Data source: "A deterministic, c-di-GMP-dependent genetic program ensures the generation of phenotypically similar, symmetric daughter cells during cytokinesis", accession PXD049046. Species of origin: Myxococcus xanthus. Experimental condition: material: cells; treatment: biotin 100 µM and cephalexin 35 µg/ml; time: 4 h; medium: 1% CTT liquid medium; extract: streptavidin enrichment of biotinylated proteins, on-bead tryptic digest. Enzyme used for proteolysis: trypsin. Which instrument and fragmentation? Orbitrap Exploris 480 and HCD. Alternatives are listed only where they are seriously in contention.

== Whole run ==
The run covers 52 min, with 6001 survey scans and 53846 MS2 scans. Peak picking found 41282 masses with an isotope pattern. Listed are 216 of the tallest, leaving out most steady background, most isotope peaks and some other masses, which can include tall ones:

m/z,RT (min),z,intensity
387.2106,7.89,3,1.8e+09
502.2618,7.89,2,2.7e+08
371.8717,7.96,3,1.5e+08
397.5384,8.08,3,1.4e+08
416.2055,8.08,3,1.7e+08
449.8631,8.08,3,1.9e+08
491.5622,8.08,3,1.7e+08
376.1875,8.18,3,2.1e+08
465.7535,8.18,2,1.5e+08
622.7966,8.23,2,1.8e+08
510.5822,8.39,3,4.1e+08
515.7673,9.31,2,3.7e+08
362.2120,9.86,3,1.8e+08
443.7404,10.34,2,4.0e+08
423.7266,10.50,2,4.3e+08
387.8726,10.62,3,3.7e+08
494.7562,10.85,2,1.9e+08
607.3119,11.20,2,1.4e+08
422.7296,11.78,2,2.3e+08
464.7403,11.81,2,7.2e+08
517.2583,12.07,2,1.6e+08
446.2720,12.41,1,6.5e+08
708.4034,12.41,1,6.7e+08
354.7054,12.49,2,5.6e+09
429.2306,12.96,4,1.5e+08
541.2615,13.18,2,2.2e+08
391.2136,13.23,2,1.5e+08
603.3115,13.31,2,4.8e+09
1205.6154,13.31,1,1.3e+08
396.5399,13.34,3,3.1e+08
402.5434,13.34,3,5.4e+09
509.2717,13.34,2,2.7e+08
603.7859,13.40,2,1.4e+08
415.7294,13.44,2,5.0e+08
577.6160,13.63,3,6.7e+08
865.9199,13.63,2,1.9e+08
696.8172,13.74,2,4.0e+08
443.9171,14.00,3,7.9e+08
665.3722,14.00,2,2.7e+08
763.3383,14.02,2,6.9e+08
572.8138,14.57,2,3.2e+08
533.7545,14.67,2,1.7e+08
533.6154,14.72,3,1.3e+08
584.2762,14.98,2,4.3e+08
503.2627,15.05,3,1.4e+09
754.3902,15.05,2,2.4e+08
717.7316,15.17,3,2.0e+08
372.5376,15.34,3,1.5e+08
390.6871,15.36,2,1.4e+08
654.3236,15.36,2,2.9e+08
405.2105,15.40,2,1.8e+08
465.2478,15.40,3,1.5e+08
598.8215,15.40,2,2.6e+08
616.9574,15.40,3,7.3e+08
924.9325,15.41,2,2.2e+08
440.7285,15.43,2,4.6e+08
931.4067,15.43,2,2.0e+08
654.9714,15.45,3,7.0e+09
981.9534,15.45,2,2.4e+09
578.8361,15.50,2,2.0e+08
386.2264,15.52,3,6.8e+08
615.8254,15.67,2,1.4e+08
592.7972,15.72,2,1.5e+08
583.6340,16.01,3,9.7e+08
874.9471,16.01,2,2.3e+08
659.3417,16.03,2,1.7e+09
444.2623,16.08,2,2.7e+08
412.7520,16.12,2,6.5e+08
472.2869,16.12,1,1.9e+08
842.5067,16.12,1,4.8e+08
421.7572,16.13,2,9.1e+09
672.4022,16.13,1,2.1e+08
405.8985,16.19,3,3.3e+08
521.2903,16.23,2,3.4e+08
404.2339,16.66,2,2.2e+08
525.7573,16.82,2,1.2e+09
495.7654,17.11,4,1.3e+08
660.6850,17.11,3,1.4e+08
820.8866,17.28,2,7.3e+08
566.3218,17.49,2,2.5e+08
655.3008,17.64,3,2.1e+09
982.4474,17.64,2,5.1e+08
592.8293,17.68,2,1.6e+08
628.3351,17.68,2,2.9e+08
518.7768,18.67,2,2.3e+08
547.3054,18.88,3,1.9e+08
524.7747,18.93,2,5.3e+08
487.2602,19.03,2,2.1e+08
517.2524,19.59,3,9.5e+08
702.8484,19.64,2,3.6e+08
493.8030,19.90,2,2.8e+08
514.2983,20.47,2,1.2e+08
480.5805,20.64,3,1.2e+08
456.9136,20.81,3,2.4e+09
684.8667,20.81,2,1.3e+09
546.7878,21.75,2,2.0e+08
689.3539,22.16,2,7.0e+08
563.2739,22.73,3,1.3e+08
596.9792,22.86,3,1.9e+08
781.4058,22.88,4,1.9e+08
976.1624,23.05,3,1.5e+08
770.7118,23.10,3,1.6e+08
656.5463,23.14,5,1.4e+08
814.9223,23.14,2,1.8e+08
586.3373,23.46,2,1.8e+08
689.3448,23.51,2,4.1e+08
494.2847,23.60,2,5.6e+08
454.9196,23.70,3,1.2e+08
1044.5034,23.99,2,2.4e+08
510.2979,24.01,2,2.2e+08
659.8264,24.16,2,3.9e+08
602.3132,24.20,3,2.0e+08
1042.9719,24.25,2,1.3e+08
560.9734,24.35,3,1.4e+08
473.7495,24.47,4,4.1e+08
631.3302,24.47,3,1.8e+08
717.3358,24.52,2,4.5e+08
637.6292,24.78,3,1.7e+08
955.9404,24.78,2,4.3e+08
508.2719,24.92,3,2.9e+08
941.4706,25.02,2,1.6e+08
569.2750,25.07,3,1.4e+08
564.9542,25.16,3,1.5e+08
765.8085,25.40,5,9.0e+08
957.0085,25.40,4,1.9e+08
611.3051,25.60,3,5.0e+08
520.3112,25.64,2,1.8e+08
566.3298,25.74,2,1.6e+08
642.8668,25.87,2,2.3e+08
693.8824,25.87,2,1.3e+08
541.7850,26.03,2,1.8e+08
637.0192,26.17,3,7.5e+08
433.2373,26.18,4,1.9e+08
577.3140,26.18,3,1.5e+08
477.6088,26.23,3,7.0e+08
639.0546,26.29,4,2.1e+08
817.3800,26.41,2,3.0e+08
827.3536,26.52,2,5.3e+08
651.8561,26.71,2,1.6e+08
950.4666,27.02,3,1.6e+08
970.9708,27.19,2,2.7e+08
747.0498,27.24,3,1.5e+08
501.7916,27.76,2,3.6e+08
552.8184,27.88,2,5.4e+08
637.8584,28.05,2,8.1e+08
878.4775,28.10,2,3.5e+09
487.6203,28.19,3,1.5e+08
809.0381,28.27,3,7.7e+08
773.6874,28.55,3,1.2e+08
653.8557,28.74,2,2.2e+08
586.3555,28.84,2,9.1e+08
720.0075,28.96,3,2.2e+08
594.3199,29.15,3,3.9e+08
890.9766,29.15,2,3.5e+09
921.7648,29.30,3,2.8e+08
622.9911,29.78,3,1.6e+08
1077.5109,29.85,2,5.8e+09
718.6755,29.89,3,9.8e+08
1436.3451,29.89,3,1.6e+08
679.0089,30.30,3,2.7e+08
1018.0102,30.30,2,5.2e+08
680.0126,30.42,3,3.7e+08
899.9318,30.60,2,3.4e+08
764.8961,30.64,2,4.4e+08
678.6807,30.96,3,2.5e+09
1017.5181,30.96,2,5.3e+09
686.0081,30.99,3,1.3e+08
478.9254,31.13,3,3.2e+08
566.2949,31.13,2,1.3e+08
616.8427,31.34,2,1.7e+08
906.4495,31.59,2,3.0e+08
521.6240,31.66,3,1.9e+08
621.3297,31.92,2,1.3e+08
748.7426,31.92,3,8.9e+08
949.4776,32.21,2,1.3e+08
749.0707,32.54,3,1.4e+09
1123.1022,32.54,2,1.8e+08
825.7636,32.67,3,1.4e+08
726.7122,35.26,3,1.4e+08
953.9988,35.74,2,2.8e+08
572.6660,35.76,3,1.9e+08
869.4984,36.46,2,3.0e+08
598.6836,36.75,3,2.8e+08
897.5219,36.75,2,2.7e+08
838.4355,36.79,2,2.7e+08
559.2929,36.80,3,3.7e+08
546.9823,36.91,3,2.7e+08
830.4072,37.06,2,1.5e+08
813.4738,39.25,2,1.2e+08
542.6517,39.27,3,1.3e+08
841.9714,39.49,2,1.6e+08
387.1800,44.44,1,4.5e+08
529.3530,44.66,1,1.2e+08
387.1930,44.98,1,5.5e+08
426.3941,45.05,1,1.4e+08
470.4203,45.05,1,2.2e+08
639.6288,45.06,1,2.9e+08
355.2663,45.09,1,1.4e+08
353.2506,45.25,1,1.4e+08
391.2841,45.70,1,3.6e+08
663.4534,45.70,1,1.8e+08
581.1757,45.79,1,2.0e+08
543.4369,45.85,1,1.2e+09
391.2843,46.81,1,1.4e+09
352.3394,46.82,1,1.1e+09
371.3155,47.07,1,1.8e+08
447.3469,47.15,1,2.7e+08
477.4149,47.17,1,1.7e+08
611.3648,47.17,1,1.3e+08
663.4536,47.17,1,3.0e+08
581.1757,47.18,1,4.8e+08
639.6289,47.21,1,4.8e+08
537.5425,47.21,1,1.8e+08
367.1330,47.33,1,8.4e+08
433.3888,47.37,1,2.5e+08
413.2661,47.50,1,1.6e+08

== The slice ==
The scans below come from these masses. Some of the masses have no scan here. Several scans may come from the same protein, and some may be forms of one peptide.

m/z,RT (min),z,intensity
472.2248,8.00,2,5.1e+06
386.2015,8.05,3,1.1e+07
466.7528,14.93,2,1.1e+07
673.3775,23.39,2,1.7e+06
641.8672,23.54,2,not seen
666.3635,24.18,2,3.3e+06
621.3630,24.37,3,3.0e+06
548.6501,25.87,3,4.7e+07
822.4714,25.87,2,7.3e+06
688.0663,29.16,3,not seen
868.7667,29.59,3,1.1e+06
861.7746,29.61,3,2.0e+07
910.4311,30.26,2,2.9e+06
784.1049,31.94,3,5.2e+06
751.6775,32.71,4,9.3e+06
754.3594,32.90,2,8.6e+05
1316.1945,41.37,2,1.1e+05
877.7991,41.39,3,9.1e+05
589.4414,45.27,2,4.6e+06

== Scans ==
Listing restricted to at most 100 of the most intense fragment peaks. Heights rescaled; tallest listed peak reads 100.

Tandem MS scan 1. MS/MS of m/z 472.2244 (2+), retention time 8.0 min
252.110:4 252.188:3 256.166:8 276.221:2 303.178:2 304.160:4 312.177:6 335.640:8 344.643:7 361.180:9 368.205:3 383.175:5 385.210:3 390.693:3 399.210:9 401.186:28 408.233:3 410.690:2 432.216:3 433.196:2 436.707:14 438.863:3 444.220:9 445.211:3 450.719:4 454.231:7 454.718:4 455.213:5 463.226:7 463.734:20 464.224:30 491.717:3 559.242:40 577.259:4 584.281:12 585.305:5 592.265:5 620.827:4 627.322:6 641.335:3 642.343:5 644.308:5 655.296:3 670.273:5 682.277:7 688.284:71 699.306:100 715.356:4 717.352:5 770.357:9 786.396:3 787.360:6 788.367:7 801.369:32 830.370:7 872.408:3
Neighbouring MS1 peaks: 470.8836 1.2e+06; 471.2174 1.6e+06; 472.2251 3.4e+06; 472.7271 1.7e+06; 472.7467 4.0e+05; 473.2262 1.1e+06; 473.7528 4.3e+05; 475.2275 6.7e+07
Sequence: AAIEC[+57.0215]SHR
ID confidence: 0.99
From: S-(hydroxymethyl)glutathione dehydrogenase (MXAN_7094, Q1CWL6)
Interpreted peaks: 312.177 (y2); 399.210 (y3); 559.242 (y4); 688.284 (y5); 344.643 (y5²⁺); 801.369 (y6); 401.186 (y6²⁺); 872.408 (y7); 436.707 (y7²⁺); 256.166 (b3); 385.210 (b4); 670.273 (y5-H2O); 335.640 (y5-H2O²⁺)

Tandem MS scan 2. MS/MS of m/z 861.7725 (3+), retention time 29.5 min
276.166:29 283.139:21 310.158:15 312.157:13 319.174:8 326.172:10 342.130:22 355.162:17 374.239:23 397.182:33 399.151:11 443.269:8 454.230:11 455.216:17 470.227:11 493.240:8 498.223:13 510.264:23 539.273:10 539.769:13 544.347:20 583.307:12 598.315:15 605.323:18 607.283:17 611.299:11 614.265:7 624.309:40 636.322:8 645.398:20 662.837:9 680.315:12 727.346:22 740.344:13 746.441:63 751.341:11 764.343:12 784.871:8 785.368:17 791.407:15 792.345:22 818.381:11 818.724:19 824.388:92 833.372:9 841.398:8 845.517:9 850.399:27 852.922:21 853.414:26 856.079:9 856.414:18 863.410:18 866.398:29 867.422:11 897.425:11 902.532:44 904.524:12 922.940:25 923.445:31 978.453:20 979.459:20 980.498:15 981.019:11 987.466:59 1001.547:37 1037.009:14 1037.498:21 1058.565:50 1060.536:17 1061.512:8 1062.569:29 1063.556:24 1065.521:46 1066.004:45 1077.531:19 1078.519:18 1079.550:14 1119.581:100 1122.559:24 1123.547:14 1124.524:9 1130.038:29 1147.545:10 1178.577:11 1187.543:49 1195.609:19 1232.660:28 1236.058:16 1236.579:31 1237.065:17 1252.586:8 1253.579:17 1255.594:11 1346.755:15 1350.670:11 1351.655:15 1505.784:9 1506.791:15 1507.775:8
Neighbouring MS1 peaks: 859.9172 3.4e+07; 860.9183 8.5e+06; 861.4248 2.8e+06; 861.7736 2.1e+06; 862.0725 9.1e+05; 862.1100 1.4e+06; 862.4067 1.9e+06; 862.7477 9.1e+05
Sequence: INPNANPEQVC[+57.0215]LLGC[+57.0215]GVTTGLGAVK as its M+1 isotope
ID confidence: 0.85
Close rivals: INPNANPEQ[+0.9840]VC[+57.0215]LLGC[+57.0215]GVTTGLGAVK, 0.05
The extra dalton could be deamidation or an isotope peak.
From: S-(hydroxymethyl)glutathione dehydrogenase (MXAN_7094, Q1CWL6)
Interpreted peaks (first sequence): 374.239 (y4); 544.347 (y6); 645.398 (y7); 746.441 (y8); 845.517 (y9); 902.532 (y10); 1062.569 (y11); 1119.581 (y12); 1232.660 (y13); 1505.784 (y15); 1037.009 (y20²⁺); 510.264 (b5); 624.309 (b6); 850.399 (b8); 978.453 (b9); 1077.531 (b10); 1350.670 (b12); 1063.556 (y21-H2O²⁺); 493.240 (b5-NH3); 607.283 (b6-NH3); 833.372 (b8-NH3); 283.139 (internal-PNA); 355.162 (internal-PEQ); 397.182 (internal-NPNA); 454.230 (internal-PEQV); 727.346 (internal-PEQVC[+57.0215]L); 979.459 (b9 13C); 1506.791 (y15 13C)

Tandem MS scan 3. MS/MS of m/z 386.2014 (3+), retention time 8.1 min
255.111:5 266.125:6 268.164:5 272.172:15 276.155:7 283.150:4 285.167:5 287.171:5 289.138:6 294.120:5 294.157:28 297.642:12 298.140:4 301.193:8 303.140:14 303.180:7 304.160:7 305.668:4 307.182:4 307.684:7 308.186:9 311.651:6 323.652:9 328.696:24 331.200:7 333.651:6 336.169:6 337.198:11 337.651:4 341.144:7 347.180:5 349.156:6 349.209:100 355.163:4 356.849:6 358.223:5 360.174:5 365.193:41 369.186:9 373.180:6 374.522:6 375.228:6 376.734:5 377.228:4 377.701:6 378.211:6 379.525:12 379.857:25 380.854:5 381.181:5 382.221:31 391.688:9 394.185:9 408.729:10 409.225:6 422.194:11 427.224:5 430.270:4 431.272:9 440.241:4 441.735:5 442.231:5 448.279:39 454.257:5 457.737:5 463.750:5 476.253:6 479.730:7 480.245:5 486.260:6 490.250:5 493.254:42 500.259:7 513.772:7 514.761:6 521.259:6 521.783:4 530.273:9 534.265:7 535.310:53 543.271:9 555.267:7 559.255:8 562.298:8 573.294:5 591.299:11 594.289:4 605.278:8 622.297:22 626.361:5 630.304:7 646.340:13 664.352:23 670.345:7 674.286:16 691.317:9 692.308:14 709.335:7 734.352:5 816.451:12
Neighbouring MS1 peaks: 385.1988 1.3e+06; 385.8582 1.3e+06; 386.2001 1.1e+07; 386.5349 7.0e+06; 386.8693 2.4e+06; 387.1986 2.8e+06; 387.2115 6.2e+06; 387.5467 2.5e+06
Sequence: VHGAQESVTTK
ID confidence: 0.90
From: ATP-dependent helicase HrpB (BHS09_11700, A0AAE6FYS4)
Interpreted peaks: 349.209 (y3); 448.279 (y4); 535.310 (y5); 664.352 (y6); 294.157 (b3); 365.193 (b4); 493.254 (b5); 622.297 (b6); 311.651 (b6²⁺); 709.335 (b7); 331.200 (y3-H2O); 430.270 (y4-H2O); 646.340 (y6-H2O); 347.180 (b4-H2O); 303.140 (b6-NH3²⁺); 691.317 (b7-H2O); 692.308 (b7-NH3); 337.198 (a4); 266.125 (internal-HGA); 394.185 (internal-HGAQ)

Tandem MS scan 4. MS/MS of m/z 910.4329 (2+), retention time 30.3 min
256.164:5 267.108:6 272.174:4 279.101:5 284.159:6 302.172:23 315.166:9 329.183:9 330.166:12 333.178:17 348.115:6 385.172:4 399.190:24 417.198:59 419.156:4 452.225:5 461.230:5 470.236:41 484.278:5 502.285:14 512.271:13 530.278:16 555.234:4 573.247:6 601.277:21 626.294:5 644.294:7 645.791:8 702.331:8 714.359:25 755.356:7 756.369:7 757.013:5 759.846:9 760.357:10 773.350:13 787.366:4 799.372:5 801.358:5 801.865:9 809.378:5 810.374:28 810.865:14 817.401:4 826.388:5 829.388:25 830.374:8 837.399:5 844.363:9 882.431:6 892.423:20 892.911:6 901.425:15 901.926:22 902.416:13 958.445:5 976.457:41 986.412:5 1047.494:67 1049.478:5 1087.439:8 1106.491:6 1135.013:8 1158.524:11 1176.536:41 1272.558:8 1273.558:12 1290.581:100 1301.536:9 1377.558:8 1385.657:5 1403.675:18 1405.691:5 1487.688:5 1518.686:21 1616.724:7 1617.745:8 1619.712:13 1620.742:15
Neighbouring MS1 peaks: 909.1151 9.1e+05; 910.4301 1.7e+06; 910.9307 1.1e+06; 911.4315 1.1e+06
Sequence: SLTDINEAFDLMHEGK
ID confidence: 0.99
From: S-(hydroxymethyl)glutathione dehydrogenase (MXAN_7094, Q1CWL6)
Interpreted peaks: 333.178 (y3); 470.236 (y4); 601.277 (y5); 714.359 (y6); 829.388 (y7); 976.457 (y8); 1047.494 (y9); 1176.536 (y10); 1290.581 (y11); 645.791 (y11²⁺); 1403.675 (y12); 702.331 (y12²⁺); 1518.686 (y13); 759.846 (y13²⁺); 810.374 (y14²⁺); 302.172 (b3); 417.198 (b4); 530.278 (b5); 1106.491 (b10); 1487.688 (b13); 1616.724 (b14); 315.166 (y3-H2O); 452.225 (y4-H2O); 958.445 (y8-H2O); 1158.524 (y10-H2O); 1272.558 (y11-H2O); 1273.558 (y11-NH3); 1385.657 (y12-H2O); 801.358 (y14-H2O²⁺); 801.865 (y14-NH3²⁺); 284.159 (b3-H2O); 399.190 (b4-H2O); 512.271 (b5-H2O); 755.356 (b7-H2O); 826.388 (b8-H2O); 502.285 (a5); 901.425 (p-H2O²⁺); 901.926 (p-NH3²⁺); 267.108 (internal-HE); 330.166 (internal-LTD)

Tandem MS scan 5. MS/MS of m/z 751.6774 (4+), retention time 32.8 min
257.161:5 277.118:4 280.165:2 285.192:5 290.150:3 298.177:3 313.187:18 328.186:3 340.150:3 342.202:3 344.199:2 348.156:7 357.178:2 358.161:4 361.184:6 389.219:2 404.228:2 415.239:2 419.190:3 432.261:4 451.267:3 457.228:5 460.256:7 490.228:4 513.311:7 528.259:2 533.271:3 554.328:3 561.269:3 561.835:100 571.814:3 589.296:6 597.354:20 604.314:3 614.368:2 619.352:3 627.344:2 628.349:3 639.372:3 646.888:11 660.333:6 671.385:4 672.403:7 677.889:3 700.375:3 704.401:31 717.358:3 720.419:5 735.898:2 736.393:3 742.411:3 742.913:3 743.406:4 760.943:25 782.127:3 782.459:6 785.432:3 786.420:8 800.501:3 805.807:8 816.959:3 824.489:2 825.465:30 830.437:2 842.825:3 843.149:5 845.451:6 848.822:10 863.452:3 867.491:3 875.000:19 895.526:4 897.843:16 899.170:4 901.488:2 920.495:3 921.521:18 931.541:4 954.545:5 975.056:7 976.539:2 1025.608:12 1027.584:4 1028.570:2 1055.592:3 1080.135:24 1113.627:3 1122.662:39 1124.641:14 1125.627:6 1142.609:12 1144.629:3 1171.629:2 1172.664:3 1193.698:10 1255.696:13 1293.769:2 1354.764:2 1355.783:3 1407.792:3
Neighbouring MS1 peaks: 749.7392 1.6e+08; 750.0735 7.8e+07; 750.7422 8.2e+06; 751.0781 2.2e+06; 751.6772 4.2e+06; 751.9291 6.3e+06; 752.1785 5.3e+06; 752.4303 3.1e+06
Sequence: AAVAFEAGKPLSIVELDVAPPQKGEVLVR
ID confidence: 0.99
From: S-(hydroxymethyl)glutathione dehydrogenase (MXAN_7094, Q1CWL6)
Interpreted peaks: 672.403 (y6); 800.501 (y7); 1025.608 (y9); 513.311 (y9²⁺); 1122.662 (y10); 561.835 (y10²⁺); 1193.698 (y11); 597.354 (y11²⁺); 646.888 (y12²⁺); 1407.792 (y13); 704.401 (y13²⁺); 760.943 (y14²⁺); 825.465 (y15²⁺); 875.000 (y16²⁺); 931.541 (y17²⁺); 975.056 (y18²⁺); 1080.135 (y20²⁺); 720.419 (y20³⁺); 782.127 (y22³⁺); 805.807 (y23³⁺); 848.822 (y24³⁺); 897.843 (y25³⁺); 921.521 (y26³⁺); 954.545 (y27³⁺); 313.187 (b4); 460.256 (b5); 589.296 (b6); 660.333 (b7); 717.358 (b8); 845.451 (b9); 1055.592 (b11); 1142.609 (b12); 571.814 (b12²⁺); 1255.696 (b13); 628.349 (b13²⁺); 1354.764 (b14); 677.889 (b14²⁺); 742.411 (b15²⁺); 257.161 (y2-NH3); 816.959 (y15-NH3²⁺); 619.352 (b13-H2O²⁺); 285.192 (a4); 432.261 (a5); 277.118 (internal-FE); 280.165 (internal-PLS-H2O); 298.177 (internal-PLS); 328.186 (internal-LDV); 340.150 (internal-ELD-H2O); 342.202 (internal-IVE); 348.156 (internal-AFE); 358.161 (internal-ELD); 389.219 (internal-AVAF); 419.190 (internal-AFEA); 451.267 (internal-PPQK); 457.228 (internal-VELD); 639.372 (internal-PLSIVE); 742.913 (b15²⁺ 13C); 782.459 (y22³⁺ 13C)
Looks chimeric with: FVLDQINGPLWAK, 2+, precursor 750.91. Ions: 404.228 (y3); 614.368 (y5); 671.385 (y6); 785.432 (y7); 830.437 (b7)

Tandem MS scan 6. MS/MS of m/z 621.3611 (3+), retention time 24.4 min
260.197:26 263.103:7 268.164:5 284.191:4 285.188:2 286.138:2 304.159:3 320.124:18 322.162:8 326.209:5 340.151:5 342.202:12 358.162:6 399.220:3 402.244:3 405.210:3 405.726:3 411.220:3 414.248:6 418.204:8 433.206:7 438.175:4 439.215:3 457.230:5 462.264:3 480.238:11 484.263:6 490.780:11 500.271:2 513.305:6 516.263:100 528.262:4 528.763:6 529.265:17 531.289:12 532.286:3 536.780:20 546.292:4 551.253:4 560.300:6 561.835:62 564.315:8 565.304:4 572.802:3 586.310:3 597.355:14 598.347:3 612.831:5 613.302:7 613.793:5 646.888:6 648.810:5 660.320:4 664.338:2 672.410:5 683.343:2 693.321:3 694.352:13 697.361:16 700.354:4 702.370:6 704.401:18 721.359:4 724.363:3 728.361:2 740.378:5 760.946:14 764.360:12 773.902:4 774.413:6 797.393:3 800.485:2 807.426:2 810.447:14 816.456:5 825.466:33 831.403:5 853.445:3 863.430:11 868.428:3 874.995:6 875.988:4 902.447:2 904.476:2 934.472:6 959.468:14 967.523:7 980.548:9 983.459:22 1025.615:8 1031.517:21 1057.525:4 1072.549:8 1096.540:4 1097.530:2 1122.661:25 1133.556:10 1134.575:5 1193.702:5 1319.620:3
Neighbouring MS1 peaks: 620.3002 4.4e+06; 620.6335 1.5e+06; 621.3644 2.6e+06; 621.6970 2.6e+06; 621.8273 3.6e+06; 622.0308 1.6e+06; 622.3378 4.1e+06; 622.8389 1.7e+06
Compared with scan 5, the neutral mass is about 1141.62 Da lighter. Shared peaks include scan 5's y10²⁺, y11, y11²⁺, y12²⁺, y13²⁺, y14²⁺, y15²⁺ and y16²⁺.
Sequence: IVELDVAPPQKGEVLVR
ID confidence: 0.99
From: S-(hydroxymethyl)glutathione dehydrogenase (MXAN_7094, Q1CWL6)
Interpreted peaks: 672.410 (y6); 1025.615 (y9); 513.305 (y9²⁺); 1122.661 (y10); 561.835 (y10²⁺); 1193.702 (y11); 597.355 (y11²⁺); 646.888 (y12²⁺); 704.401 (y13²⁺); 760.946 (y14²⁺); 825.466 (y15²⁺); 874.995 (y16²⁺); 342.202 (b3); 598.347 (y5-NH3); 816.456 (y15-H2O²⁺); 268.164 (internal-VAP); 286.138 (internal-DVA); 340.151 (internal-ELD-H2O); 358.162 (internal-ELD); 457.230 (internal-VELD)

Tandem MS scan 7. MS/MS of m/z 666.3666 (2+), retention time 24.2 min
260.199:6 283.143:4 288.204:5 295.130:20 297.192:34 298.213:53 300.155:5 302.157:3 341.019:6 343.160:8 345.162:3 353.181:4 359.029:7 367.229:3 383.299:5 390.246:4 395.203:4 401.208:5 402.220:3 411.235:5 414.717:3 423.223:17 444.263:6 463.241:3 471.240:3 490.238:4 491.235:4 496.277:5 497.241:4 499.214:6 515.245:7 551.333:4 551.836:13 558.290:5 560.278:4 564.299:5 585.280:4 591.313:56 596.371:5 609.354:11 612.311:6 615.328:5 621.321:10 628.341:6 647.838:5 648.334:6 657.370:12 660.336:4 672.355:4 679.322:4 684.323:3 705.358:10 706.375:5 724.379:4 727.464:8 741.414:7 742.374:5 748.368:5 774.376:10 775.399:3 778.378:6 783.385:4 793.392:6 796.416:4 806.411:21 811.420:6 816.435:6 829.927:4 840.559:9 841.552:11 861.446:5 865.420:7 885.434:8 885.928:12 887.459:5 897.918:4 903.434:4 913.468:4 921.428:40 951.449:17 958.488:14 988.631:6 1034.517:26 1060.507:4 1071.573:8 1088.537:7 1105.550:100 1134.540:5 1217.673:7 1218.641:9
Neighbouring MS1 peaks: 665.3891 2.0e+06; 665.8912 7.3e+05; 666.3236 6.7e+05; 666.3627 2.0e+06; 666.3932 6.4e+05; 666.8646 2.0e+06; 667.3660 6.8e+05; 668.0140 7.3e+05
Sequence: IIAIDTNPAKFE
ID confidence: 0.99
From: S-(hydroxymethyl)glutathione dehydrogenase (MXAN_7094, Q1CWL6)
Interpreted peaks: 295.130 (y2); 423.223 (y3); 591.313 (y5); 705.358 (y6); 353.181 (y6²⁺); 806.411 (y7); 921.428 (y8); 1034.517 (y9); 1105.550 (y10); 1218.641 (y11); 298.213 (b3); 741.414 (b7); 903.434 (y8-H2O); 1088.537 (y10-NH3); 609.354 (b6-H2O); 724.379 (b7-NH3); 657.370 (p-H2O²⁺); 297.192 (internal-PAK); 300.155 (internal-AID); 411.235 (internal-NPAK); 444.263 (internal-PAKF)

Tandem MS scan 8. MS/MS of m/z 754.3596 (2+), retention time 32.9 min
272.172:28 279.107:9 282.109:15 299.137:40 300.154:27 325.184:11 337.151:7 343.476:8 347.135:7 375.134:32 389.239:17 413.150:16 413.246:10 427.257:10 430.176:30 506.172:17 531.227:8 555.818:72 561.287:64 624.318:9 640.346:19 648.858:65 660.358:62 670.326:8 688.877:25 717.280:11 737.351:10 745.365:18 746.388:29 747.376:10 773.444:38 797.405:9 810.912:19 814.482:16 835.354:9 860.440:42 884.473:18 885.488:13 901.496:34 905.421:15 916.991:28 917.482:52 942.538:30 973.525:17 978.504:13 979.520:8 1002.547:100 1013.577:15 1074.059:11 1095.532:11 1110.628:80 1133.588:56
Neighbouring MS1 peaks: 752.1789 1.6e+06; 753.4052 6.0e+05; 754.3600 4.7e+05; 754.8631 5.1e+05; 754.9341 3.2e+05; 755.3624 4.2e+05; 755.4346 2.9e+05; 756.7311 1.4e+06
Sequence: AGDMMTQIVGDLEK
ID confidence: 0.99
From: ATP-dependent helicase HrpB (BHS09_11700, A0AAE6FYS4)
Interpreted peaks: 389.239 (y3); 561.287 (y5); 660.358 (y6); 773.444 (y7); 901.496 (y8); 1002.547 (y9); 1133.588 (y10); 375.134 (b4); 506.172 (b5); 884.473 (y8-NH3)

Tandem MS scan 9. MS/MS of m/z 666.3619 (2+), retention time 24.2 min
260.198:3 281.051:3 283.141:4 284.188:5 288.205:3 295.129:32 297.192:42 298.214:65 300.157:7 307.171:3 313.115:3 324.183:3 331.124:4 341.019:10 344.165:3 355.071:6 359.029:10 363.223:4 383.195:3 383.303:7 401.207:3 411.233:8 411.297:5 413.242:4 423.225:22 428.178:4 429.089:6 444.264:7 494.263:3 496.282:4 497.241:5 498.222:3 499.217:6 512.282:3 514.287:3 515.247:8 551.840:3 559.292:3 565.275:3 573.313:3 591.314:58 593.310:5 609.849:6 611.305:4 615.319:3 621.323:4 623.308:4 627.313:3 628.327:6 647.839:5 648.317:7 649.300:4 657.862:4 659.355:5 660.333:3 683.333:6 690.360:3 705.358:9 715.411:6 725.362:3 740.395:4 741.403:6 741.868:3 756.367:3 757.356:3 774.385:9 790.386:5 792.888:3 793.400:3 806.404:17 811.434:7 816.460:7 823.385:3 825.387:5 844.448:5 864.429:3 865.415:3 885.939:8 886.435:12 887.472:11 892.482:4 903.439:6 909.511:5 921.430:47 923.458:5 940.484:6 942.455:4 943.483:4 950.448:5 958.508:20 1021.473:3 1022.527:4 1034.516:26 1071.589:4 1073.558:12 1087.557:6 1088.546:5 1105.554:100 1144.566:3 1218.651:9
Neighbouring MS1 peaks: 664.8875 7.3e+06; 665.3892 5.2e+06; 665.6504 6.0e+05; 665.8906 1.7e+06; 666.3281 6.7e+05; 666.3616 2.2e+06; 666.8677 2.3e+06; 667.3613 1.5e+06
The same precursor as scan 7 and at about the same time. The peaks in common include scan 7's y2, y3, y5, y6, y7, y8, y9 and y10.
Sequence: IIAIDTNPAKFE
ID confidence: 0.99
From: S-(hydroxymethyl)glutathione dehydrogenase (MXAN_7094, Q1CWL6)
Interpreted peaks: 295.129 (y2); 423.225 (y3); 494.263 (y4); 591.314 (y5); 705.358 (y6); 806.404 (y7); 921.430 (y8); 1034.516 (y9); 1105.554 (y10); 298.214 (b3); 411.297 (b4); 909.511 (b9); 892.482 (b9-NH3); 383.303 (a4); 283.141 (internal-NPA); 297.192 (internal-PAK); 300.157 (internal-AID); 313.115 (internal-DTN-H2O); 331.124 (internal-DTN); 401.207 (internal-AIDT); 411.233 (internal-NPAK); 413.242 (internal-IAID); 428.178 (internal-DTNP); 444.264 (internal-PAKF)

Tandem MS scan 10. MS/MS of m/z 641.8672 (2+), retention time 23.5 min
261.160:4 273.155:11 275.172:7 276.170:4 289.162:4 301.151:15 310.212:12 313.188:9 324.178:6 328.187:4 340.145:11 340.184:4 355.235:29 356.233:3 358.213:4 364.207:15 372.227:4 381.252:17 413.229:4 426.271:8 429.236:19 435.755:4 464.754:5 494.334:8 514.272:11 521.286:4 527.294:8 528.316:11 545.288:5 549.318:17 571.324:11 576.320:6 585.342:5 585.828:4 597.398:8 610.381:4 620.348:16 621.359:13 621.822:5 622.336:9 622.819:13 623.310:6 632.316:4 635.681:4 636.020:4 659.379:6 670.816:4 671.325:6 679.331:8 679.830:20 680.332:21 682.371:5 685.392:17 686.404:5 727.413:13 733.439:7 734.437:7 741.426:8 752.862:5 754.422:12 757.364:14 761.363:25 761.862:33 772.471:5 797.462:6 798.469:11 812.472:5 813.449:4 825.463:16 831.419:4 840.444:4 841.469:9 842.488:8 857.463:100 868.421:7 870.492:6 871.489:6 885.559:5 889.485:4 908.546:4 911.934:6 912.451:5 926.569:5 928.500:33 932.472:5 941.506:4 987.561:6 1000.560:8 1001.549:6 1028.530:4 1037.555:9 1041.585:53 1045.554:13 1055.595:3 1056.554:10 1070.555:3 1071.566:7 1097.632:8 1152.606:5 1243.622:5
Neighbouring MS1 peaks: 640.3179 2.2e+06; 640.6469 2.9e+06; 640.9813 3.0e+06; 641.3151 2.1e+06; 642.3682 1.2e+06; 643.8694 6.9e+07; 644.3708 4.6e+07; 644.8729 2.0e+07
Sequence: IQLAPFVTHTR
ID confidence: 0.99
From: S-(hydroxymethyl)glutathione dehydrogenase (MXAN_7094, Q1CWL6)
Interpreted peaks: 276.170 (y2); 413.229 (y3); 514.272 (y4); 857.463 (y7); 429.236 (y7²⁺); 928.500 (y8); 464.754 (y8²⁺); 1041.585 (y9); 355.235 (b3); 426.271 (b4); 840.444 (y7-NH3); 1152.606 (y10-NH3); 576.320 (y10-H2O²⁺); 313.188 (internal-QLA)
Looks chimeric with: VSGGVYNGDAEHIAFLNR, 3+, precursor 640.32. Ions: 289.162 (y2); 301.151 (b4); 549.318 (y4); 620.348 (y5); 733.439 (y6); 870.492 (y7)

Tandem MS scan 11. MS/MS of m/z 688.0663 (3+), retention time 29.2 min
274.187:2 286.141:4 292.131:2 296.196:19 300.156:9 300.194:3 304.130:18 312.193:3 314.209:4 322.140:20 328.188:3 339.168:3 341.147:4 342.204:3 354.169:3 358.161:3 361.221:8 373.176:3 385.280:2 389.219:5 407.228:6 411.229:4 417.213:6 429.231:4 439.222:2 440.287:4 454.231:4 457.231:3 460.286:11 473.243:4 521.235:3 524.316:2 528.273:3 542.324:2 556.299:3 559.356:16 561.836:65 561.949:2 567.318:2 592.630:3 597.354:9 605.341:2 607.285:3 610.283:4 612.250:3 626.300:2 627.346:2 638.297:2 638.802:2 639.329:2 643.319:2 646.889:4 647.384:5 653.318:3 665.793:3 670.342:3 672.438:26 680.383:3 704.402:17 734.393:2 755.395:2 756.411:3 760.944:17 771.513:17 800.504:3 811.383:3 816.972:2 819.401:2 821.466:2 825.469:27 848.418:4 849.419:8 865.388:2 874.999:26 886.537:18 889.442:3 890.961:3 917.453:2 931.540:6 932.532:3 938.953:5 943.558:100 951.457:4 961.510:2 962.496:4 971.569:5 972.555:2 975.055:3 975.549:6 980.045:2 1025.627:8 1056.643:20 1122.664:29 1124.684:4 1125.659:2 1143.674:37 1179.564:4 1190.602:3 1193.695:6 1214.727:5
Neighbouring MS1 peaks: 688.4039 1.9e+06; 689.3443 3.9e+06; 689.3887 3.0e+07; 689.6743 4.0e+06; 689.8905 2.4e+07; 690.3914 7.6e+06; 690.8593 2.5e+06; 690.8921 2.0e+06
Relative to scan 6, this peptide measures about 200.12 Da heavier. The peaks in common include that scan's y10²⁺, y11, y11²⁺, y12²⁺, y13²⁺, y14²⁺, y15²⁺ and y16²⁺. Moved by the same mass: scan 6's b3 to 542.324 (b5 here).
Sequence: LSIVELDVAPPQKGEVLVR
ID confidence: 0.99
From: S-(hydroxymethyl)glutathione dehydrogenase (MXAN_7094, Q1CWL6)
Interpreted peaks: 274.187 (y2); 800.504 (y7); 1122.664 (y10); 561.836 (y10²⁺); 1193.695 (y11); 597.354 (y11²⁺); 646.889 (y12²⁺); 704.402 (y13²⁺); 760.944 (y14²⁺); 825.469 (y15²⁺); 874.999 (y16²⁺); 931.540 (y17²⁺); 975.055 (y18²⁺); 314.209 (b3); 542.324 (b5); 296.196 (b3-H2O); 286.141 (internal-DVA); 300.194 (internal-SIV); 328.188 (internal-LDV); 342.204 (internal-IVE); 358.161 (internal-ELD); 457.231 (internal-VELD); 975.549 (y18²⁺ 13C)

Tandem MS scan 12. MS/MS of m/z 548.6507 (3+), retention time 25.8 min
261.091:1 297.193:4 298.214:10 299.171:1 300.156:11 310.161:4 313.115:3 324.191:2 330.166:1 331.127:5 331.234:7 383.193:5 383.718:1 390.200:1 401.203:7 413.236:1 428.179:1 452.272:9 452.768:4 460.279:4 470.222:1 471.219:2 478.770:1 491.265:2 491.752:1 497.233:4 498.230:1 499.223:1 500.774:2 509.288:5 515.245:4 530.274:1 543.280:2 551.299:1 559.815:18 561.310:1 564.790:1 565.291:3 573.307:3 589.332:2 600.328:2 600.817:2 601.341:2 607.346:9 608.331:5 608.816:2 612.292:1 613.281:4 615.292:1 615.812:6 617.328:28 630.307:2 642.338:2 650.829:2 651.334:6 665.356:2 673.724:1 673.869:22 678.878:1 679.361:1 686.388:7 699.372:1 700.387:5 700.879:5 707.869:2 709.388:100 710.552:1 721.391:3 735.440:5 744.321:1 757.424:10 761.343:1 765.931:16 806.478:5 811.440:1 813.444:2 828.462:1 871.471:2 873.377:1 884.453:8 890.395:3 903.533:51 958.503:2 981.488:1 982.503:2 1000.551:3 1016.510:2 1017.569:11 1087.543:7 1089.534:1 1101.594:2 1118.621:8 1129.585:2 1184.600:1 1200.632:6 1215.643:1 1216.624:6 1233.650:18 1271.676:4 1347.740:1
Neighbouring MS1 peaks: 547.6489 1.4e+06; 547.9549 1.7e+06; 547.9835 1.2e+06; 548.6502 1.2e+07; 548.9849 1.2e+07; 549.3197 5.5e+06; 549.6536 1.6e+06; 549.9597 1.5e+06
Relative to scan 7, the neutral mass is about 312.21 Da heavier. The peaks in common include that scan's b3. Moved by the same mass, divided by the ion's charge: scan 7's y2 to 607.346 (y5 here), y3 to 735.440 (y6 here), y5 to 903.533 (y8 here), y6 to 1017.569 (y9 here), y6²⁺ to 509.288 (y9²⁺ here).
Sequence: IIAIDTNPAKFELAK
ID confidence: 0.99
From: S-(hydroxymethyl)glutathione dehydrogenase (MXAN_7094, Q1CWL6)
Interpreted peaks: 331.234 (y3); 460.279 (y4); 607.346 (y5); 735.440 (y6); 806.478 (y7); 903.533 (y8); 452.272 (y8²⁺); 1017.569 (y9); 509.288 (y9²⁺); 1118.621 (y10); 559.815 (y10²⁺); 1233.650 (y11); 617.328 (y11²⁺); 673.869 (y12²⁺); 709.388 (y13²⁺); 765.931 (y14²⁺); 298.214 (b3); 589.332 (y5-H2O); 1000.551 (y9-NH3); 500.774 (y9-NH3²⁺); 1101.594 (y10-NH3); 551.299 (y10-NH3²⁺); 1215.643 (y11-H2O); 1216.624 (y11-NH3); 608.816 (y11-NH3²⁺); 665.356 (y12-NH3²⁺); 700.387 (y13-H2O²⁺); 700.879 (y13-NH3²⁺); 757.424 (y14-NH3²⁺); 297.193 (internal-PAK); 300.156 (internal-AID); 313.115 (internal-DTN-H2O); 330.166 (internal-IDT); 331.127 (internal-DTN); 390.200 (internal-FEL); 401.203 (internal-AIDT); 428.179 (internal-DTNP); 573.307 (internal-PAKFE); 686.388 (internal-PAKFEL)

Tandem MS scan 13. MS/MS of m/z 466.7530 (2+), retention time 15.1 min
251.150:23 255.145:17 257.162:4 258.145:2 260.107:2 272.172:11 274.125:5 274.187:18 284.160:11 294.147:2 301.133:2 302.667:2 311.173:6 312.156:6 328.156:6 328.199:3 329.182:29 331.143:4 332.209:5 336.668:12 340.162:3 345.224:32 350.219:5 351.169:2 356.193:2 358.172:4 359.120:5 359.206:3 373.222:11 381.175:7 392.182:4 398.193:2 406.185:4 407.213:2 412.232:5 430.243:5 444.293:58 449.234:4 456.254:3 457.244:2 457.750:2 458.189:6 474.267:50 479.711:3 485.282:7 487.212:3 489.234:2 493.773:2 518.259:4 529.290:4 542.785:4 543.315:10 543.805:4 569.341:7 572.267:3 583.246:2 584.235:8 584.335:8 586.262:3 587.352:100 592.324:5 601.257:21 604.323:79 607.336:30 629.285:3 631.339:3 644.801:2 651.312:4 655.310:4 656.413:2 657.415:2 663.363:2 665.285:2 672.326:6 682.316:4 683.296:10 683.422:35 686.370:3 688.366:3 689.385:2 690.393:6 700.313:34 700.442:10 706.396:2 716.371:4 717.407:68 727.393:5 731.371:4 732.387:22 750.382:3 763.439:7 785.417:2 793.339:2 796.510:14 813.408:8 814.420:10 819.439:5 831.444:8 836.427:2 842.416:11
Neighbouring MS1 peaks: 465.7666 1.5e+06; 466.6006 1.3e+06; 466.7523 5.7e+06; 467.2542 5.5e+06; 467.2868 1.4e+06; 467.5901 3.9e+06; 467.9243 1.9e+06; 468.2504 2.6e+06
Sequence: TNLC[+57.0215]VAVR
ID confidence: 0.99
From: S-(hydroxymethyl)glutathione dehydrogenase (MXAN_7094, Q1CWL6)
Interpreted peaks: 274.187 (y2); 345.224 (y3); 444.293 (y4); 604.323 (y5); 302.667 (y5²⁺); 717.407 (y6); 359.206 (y6²⁺); 831.444 (y7); 329.182 (b3); 257.162 (y2-NH3); 328.199 (y3-NH3); 814.420 (y7-NH3); 311.173 (b3-H2O); 312.156 (b3-NH3); 457.750 (p-H2O²⁺); 331.143 (internal-C[+57.0215]VA)

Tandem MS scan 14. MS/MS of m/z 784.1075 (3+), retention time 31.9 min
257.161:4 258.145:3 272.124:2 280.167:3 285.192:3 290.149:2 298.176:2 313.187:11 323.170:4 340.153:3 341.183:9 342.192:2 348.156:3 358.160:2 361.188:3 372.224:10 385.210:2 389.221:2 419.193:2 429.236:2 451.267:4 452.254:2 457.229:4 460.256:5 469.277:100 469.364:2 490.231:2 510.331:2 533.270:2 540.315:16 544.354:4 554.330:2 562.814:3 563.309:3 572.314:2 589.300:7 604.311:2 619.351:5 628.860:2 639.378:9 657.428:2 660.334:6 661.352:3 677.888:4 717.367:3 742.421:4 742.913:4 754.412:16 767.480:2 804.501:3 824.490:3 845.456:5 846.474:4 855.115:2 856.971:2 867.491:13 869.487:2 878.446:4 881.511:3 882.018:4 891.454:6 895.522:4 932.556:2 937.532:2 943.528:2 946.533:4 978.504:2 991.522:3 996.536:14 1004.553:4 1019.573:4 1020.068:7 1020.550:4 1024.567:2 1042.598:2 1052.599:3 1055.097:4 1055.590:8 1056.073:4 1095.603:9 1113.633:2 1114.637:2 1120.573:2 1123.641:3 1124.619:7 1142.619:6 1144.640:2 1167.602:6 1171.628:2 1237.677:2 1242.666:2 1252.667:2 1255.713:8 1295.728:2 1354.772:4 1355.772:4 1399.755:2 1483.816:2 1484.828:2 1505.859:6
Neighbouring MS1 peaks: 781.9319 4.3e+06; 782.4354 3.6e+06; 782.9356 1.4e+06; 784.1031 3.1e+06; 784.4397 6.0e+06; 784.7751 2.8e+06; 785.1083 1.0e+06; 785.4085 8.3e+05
Relative to scan 5, this peptide measures about 653.38 Da lighter. The peaks in common include scan 5's b8, b9, b11, b12, b13, b14, b14²⁺ and b15²⁺. Moved by the same mass: that scan's y9 to 372.224 (y3 here), y10 to 469.277 (y4 here), y11 to 540.315 (y5 here), y13 to 754.412 (y7 here).
Sequence: AAVAFEAGKPLSIVELDVAPPQK
ID confidence: 0.99
From: S-(hydroxymethyl)glutathione dehydrogenase (MXAN_7094, Q1CWL6)
Interpreted peaks: 372.224 (y3); 469.277 (y4); 540.315 (y5); 639.378 (y6); 754.412 (y7); 867.491 (y8); 996.536 (y9); 1095.603 (y10); 1295.728 (y12); 1505.859 (y14); 881.511 (y17²⁺); 1019.573 (y19²⁺); 1055.097 (y20²⁺); 313.187 (b4); 460.256 (b5); 589.300 (b6); 660.334 (b7); 717.367 (b8); 845.456 (b9); 1055.590 (b11); 1142.619 (b12); 1255.713 (b13); 1354.772 (b14); 677.888 (b14²⁺); 1483.816 (b15); 742.421 (b15²⁺); 257.161 (y2-H2O); 258.145 (y2-NH3); 451.267 (y4-H2O); 452.254 (y4-NH3); 937.532 (y18-NH3²⁺); 1124.619 (b12-H2O); 562.814 (b12-H2O²⁺); 563.309 (b12-NH3²⁺); 1237.677 (b13-H2O); 619.351 (b13-H2O²⁺); 285.192 (a4); 280.167 (internal-PLS-H2O); 298.176 (internal-PLS); 323.170 (internal-PPQ); 340.153 (internal-ELD-H2O); 348.156 (internal-AFE); 358.160 (internal-ELD); 389.221 (internal-AVAF); 419.193 (internal-AFEA); 429.236 (internal-SIVE); 457.229 (internal-VELD); 510.331 (internal-PLSIV); 882.018 (y17²⁺ 13C); 1020.068 (y19²⁺ 13C); 1355.772 (b14 13C); 1484.828 (b15 13C)

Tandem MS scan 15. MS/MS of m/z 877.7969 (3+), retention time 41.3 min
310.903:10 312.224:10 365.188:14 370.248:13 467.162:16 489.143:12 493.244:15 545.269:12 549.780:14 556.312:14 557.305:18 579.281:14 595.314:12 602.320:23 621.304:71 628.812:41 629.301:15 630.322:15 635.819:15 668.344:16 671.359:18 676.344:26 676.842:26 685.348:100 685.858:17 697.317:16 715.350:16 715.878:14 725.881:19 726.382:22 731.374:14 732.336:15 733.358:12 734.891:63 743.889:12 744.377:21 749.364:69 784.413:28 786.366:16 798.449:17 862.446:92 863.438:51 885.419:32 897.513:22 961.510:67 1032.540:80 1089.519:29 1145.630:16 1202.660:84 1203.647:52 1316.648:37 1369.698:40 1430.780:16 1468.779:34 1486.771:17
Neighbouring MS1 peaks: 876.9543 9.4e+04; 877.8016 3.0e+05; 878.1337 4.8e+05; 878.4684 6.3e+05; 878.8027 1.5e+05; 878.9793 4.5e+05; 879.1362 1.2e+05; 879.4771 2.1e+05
Sequence: VQEGDSVAVFGLGGIGLAVIQGAQM[+15.9949]AK
ID confidence: 0.99
From: S-(hydroxymethyl)glutathione dehydrogenase (MXAN_7094, Q1CWL6)
Interpreted peaks: 365.188 (y3); 493.244 (y4); 621.304 (y6); 749.364 (y7); 862.446 (y8); 961.510 (y9); 1032.540 (y10); 1145.630 (y11); 1202.660 (y12); 786.366 (b8); 885.419 (b9); 1089.519 (b11); 1316.648 (b14); 1486.771 (b16); 557.305 (y6-CH4SO); 732.336 (y7-NH3); 798.449 (y8-CH4SO); 897.513 (y9-CH4SO); 697.317 (b7-H2O)

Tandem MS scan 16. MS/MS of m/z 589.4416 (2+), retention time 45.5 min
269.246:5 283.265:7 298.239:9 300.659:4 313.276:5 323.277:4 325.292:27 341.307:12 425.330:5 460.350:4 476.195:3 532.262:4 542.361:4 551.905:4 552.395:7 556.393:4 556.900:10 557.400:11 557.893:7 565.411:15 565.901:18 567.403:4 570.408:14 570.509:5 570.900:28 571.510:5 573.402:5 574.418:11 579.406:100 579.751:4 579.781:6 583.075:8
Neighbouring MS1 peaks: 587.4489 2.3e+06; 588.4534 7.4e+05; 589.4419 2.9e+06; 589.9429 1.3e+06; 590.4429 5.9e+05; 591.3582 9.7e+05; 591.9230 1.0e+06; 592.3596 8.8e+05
Sequence: not identified

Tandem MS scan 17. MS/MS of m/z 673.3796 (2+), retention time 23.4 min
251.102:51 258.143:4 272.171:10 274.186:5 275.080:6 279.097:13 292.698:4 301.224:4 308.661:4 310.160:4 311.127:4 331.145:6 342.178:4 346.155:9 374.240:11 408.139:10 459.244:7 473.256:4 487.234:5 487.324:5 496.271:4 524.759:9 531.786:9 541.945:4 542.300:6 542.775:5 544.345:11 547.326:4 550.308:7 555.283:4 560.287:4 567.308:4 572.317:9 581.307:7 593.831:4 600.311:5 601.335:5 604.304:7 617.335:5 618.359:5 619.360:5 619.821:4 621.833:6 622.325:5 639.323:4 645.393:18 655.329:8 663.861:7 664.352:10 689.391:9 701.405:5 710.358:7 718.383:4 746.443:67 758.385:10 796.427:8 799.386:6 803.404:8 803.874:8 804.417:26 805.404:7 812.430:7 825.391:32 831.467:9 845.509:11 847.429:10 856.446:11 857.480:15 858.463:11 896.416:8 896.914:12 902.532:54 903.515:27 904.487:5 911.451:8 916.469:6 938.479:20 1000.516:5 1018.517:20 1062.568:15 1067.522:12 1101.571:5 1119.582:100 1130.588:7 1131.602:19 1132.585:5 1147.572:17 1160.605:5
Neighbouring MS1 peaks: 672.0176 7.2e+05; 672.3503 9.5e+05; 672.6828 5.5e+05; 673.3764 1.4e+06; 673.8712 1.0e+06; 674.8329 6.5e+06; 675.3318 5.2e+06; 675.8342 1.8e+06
Sequence: LLGC[+57.0215]GVTTGLGAVK
ID confidence: 0.99
From: S-(hydroxymethyl)glutathione dehydrogenase (MXAN_7094, Q1CWL6)
Interpreted peaks: 374.240 (y4); 487.324 (y5); 544.345 (y6); 645.393 (y7); 746.443 (y8); 845.509 (y9); 902.532 (y10); 1062.568 (y11); 531.786 (y11²⁺); 1119.582 (y12); 1101.571 (y12-H2O); 258.143 (internal-GVT); 275.080 (internal-GC[+57.0215]G); 331.145 (internal-LGC[+57.0215])

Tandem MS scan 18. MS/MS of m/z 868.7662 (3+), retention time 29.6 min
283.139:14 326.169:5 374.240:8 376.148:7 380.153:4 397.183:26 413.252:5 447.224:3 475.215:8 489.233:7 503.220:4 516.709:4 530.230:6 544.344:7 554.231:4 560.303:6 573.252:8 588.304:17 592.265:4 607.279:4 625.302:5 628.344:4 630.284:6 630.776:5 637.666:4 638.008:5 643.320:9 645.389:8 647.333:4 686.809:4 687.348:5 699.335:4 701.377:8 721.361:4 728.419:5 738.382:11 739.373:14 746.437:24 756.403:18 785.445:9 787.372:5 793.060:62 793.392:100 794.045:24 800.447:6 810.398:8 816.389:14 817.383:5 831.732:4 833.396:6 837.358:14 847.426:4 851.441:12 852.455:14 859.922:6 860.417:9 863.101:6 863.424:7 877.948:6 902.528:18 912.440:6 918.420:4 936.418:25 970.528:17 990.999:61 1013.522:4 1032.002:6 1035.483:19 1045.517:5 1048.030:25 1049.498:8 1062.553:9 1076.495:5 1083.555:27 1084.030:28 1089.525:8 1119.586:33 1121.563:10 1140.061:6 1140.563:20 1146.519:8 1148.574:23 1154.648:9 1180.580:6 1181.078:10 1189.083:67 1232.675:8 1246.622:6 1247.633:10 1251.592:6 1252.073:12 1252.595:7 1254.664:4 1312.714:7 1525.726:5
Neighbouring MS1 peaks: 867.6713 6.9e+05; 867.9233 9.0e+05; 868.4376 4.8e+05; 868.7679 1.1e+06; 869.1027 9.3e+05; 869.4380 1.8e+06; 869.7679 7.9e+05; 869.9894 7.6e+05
Compared with scan 17, the neutral mass is about 1258.53 Da heavier. The peaks in common include scan 17's y4, y6, y7, y8, y10, y11 and y12.
Sequence: INPNANPEQVC[+57.0215]LLGC[+57.0215]GVTTGLGAVK with a sodium ion in place of a proton (+21.982 Da); the site is not settled
ID confidence: 0.90
From: S-(hydroxymethyl)glutathione dehydrogenase (MXAN_7094, Q1CWL6)
Interpreted peaks: 374.240 (y4); 544.344 (y6); 645.389 (y7); 746.437 (y8); 902.528 (y10); 1062.553 (y11); 1119.586 (y12); 560.303 (y12²⁺); 1232.675 (y13); 990.999 (y19²⁺); 1048.030 (y20²⁺); 1083.555 (y21²⁺); 1140.563 (y22²⁺); 1189.083 (y23²⁺); 793.060 (y23³⁺); 721.361 (b7); 728.419 (y8-H2O); 1045.517 (y11-NH3); 1180.580 (y23-NH3²⁺); 607.279 (b6-NH3); 1525.726 (b14-NH3); 863.101 (p-NH3³⁺); 283.139 (internal-PNA); 397.183 (internal-NPNA); 793.392 (y23³⁺ 13C); 1181.078 (y23-NH3²⁺ 13C)

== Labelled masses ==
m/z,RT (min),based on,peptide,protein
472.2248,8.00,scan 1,AAIEC[+57.0215]SHR,S-(hydroxymethyl)glutathione dehydrogenase (Q1CWL6)
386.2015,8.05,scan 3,VHGAQESVTTK,ATP-dependent helicase HrpB (A0AAE6FYS4)
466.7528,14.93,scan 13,TNLC[+57.0215]VAVR,S-(hydroxymethyl)glutathione dehydrogenase (Q1CWL6)
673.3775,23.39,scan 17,LLGC[+57.0215]GVTTGLGAVK,S-(hydroxymethyl)glutathione dehydrogenase (Q1CWL6)
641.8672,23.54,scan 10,IQLAPFVTHTR,S-(hydroxymethyl)glutathione dehydrogenase (Q1CWL6)
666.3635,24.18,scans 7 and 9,IIAIDTNPAKFE,S-(hydroxymethyl)glutathione dehydrogenase (Q1CWL6)
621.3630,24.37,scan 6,IVELDVAPPQKGEVLVR,S-(hydroxymethyl)glutathione dehydrogenase (Q1CWL6)
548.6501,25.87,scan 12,IIAIDTNPAKFELAK,S-(hydroxymethyl)glutathione dehydrogenase (Q1CWL6)
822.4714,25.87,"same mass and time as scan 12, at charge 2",IIAIDTNPAKFELAK,S-(hydroxymethyl)glutathione dehydrogenase (Q1CWL6)
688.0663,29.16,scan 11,LSIVELDVAPPQKGEVLVR,S-(hydroxymethyl)glutathione dehydrogenase (Q1CWL6)
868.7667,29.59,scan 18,INPNANPEQVC[+57.0215]LLGC[+57.0215]GVTTGLGAVK with a sodium ion in place of a proton (+21.982 Da); the site is not settled,S-(hydroxymethyl)glutathione dehydrogenase (Q1CWL6)
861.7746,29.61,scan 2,INPNANPEQVC[+57.0215]LLGC[+57.0215]GVTTGLGAVK as its M+1 isotope,S-(hydroxymethyl)glutathione dehydrogenase (Q1CWL6)
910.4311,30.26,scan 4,SLTDINEAFDLMHEGK,S-(hydroxymethyl)glutathione dehydrogenase (Q1CWL6)
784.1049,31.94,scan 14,AAVAFEAGKPLSIVELDVAPPQK,S-(hydroxymethyl)glutathione dehydrogenase (Q1CWL6)
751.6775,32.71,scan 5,AAVAFEAGKPLSIVELDVAPPQKGEVLVR,S-(hydroxymethyl)glutathione dehydrogenase (Q1CWL6)
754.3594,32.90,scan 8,AGDMMTQIVGDLEK,ATP-dependent helicase HrpB (A0AAE6FYS4)
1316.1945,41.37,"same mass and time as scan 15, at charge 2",VQEGDSVAVFGLGGIGLAVIQGAQM[+15.9949]AK,S-(hydroxymethyl)glutathione dehydrogenase (Q1CWL6)
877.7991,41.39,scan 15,VQEGDSVAVFGLGGIGLAVIQGAQM[+15.9949]AK,S-(hydroxymethyl)glutathione dehydrogenase (Q1CWL6)
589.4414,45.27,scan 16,unlabelled,-

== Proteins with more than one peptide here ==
- Scans 1, 2, 4, 5, 6, 7, 9, 10, 11, 12, 13, 14, 15, 17 and 18: 13 peptides of S-(hydroxymethyl)glutathione dehydrogenase (MXAN_7094, Q1CWL6). These scans cover residues 5-33, 103-110, 155-179, 184-210, 214-228, 272-279 and 335-361 of its 369 residues.
- Scans 3 and 8: 2 peptides of ATP-dependent helicase HrpB (BHS09_11700, A0AAE6FYS4). These scans cover residues 39-49 and 66-79 of its 138 residues.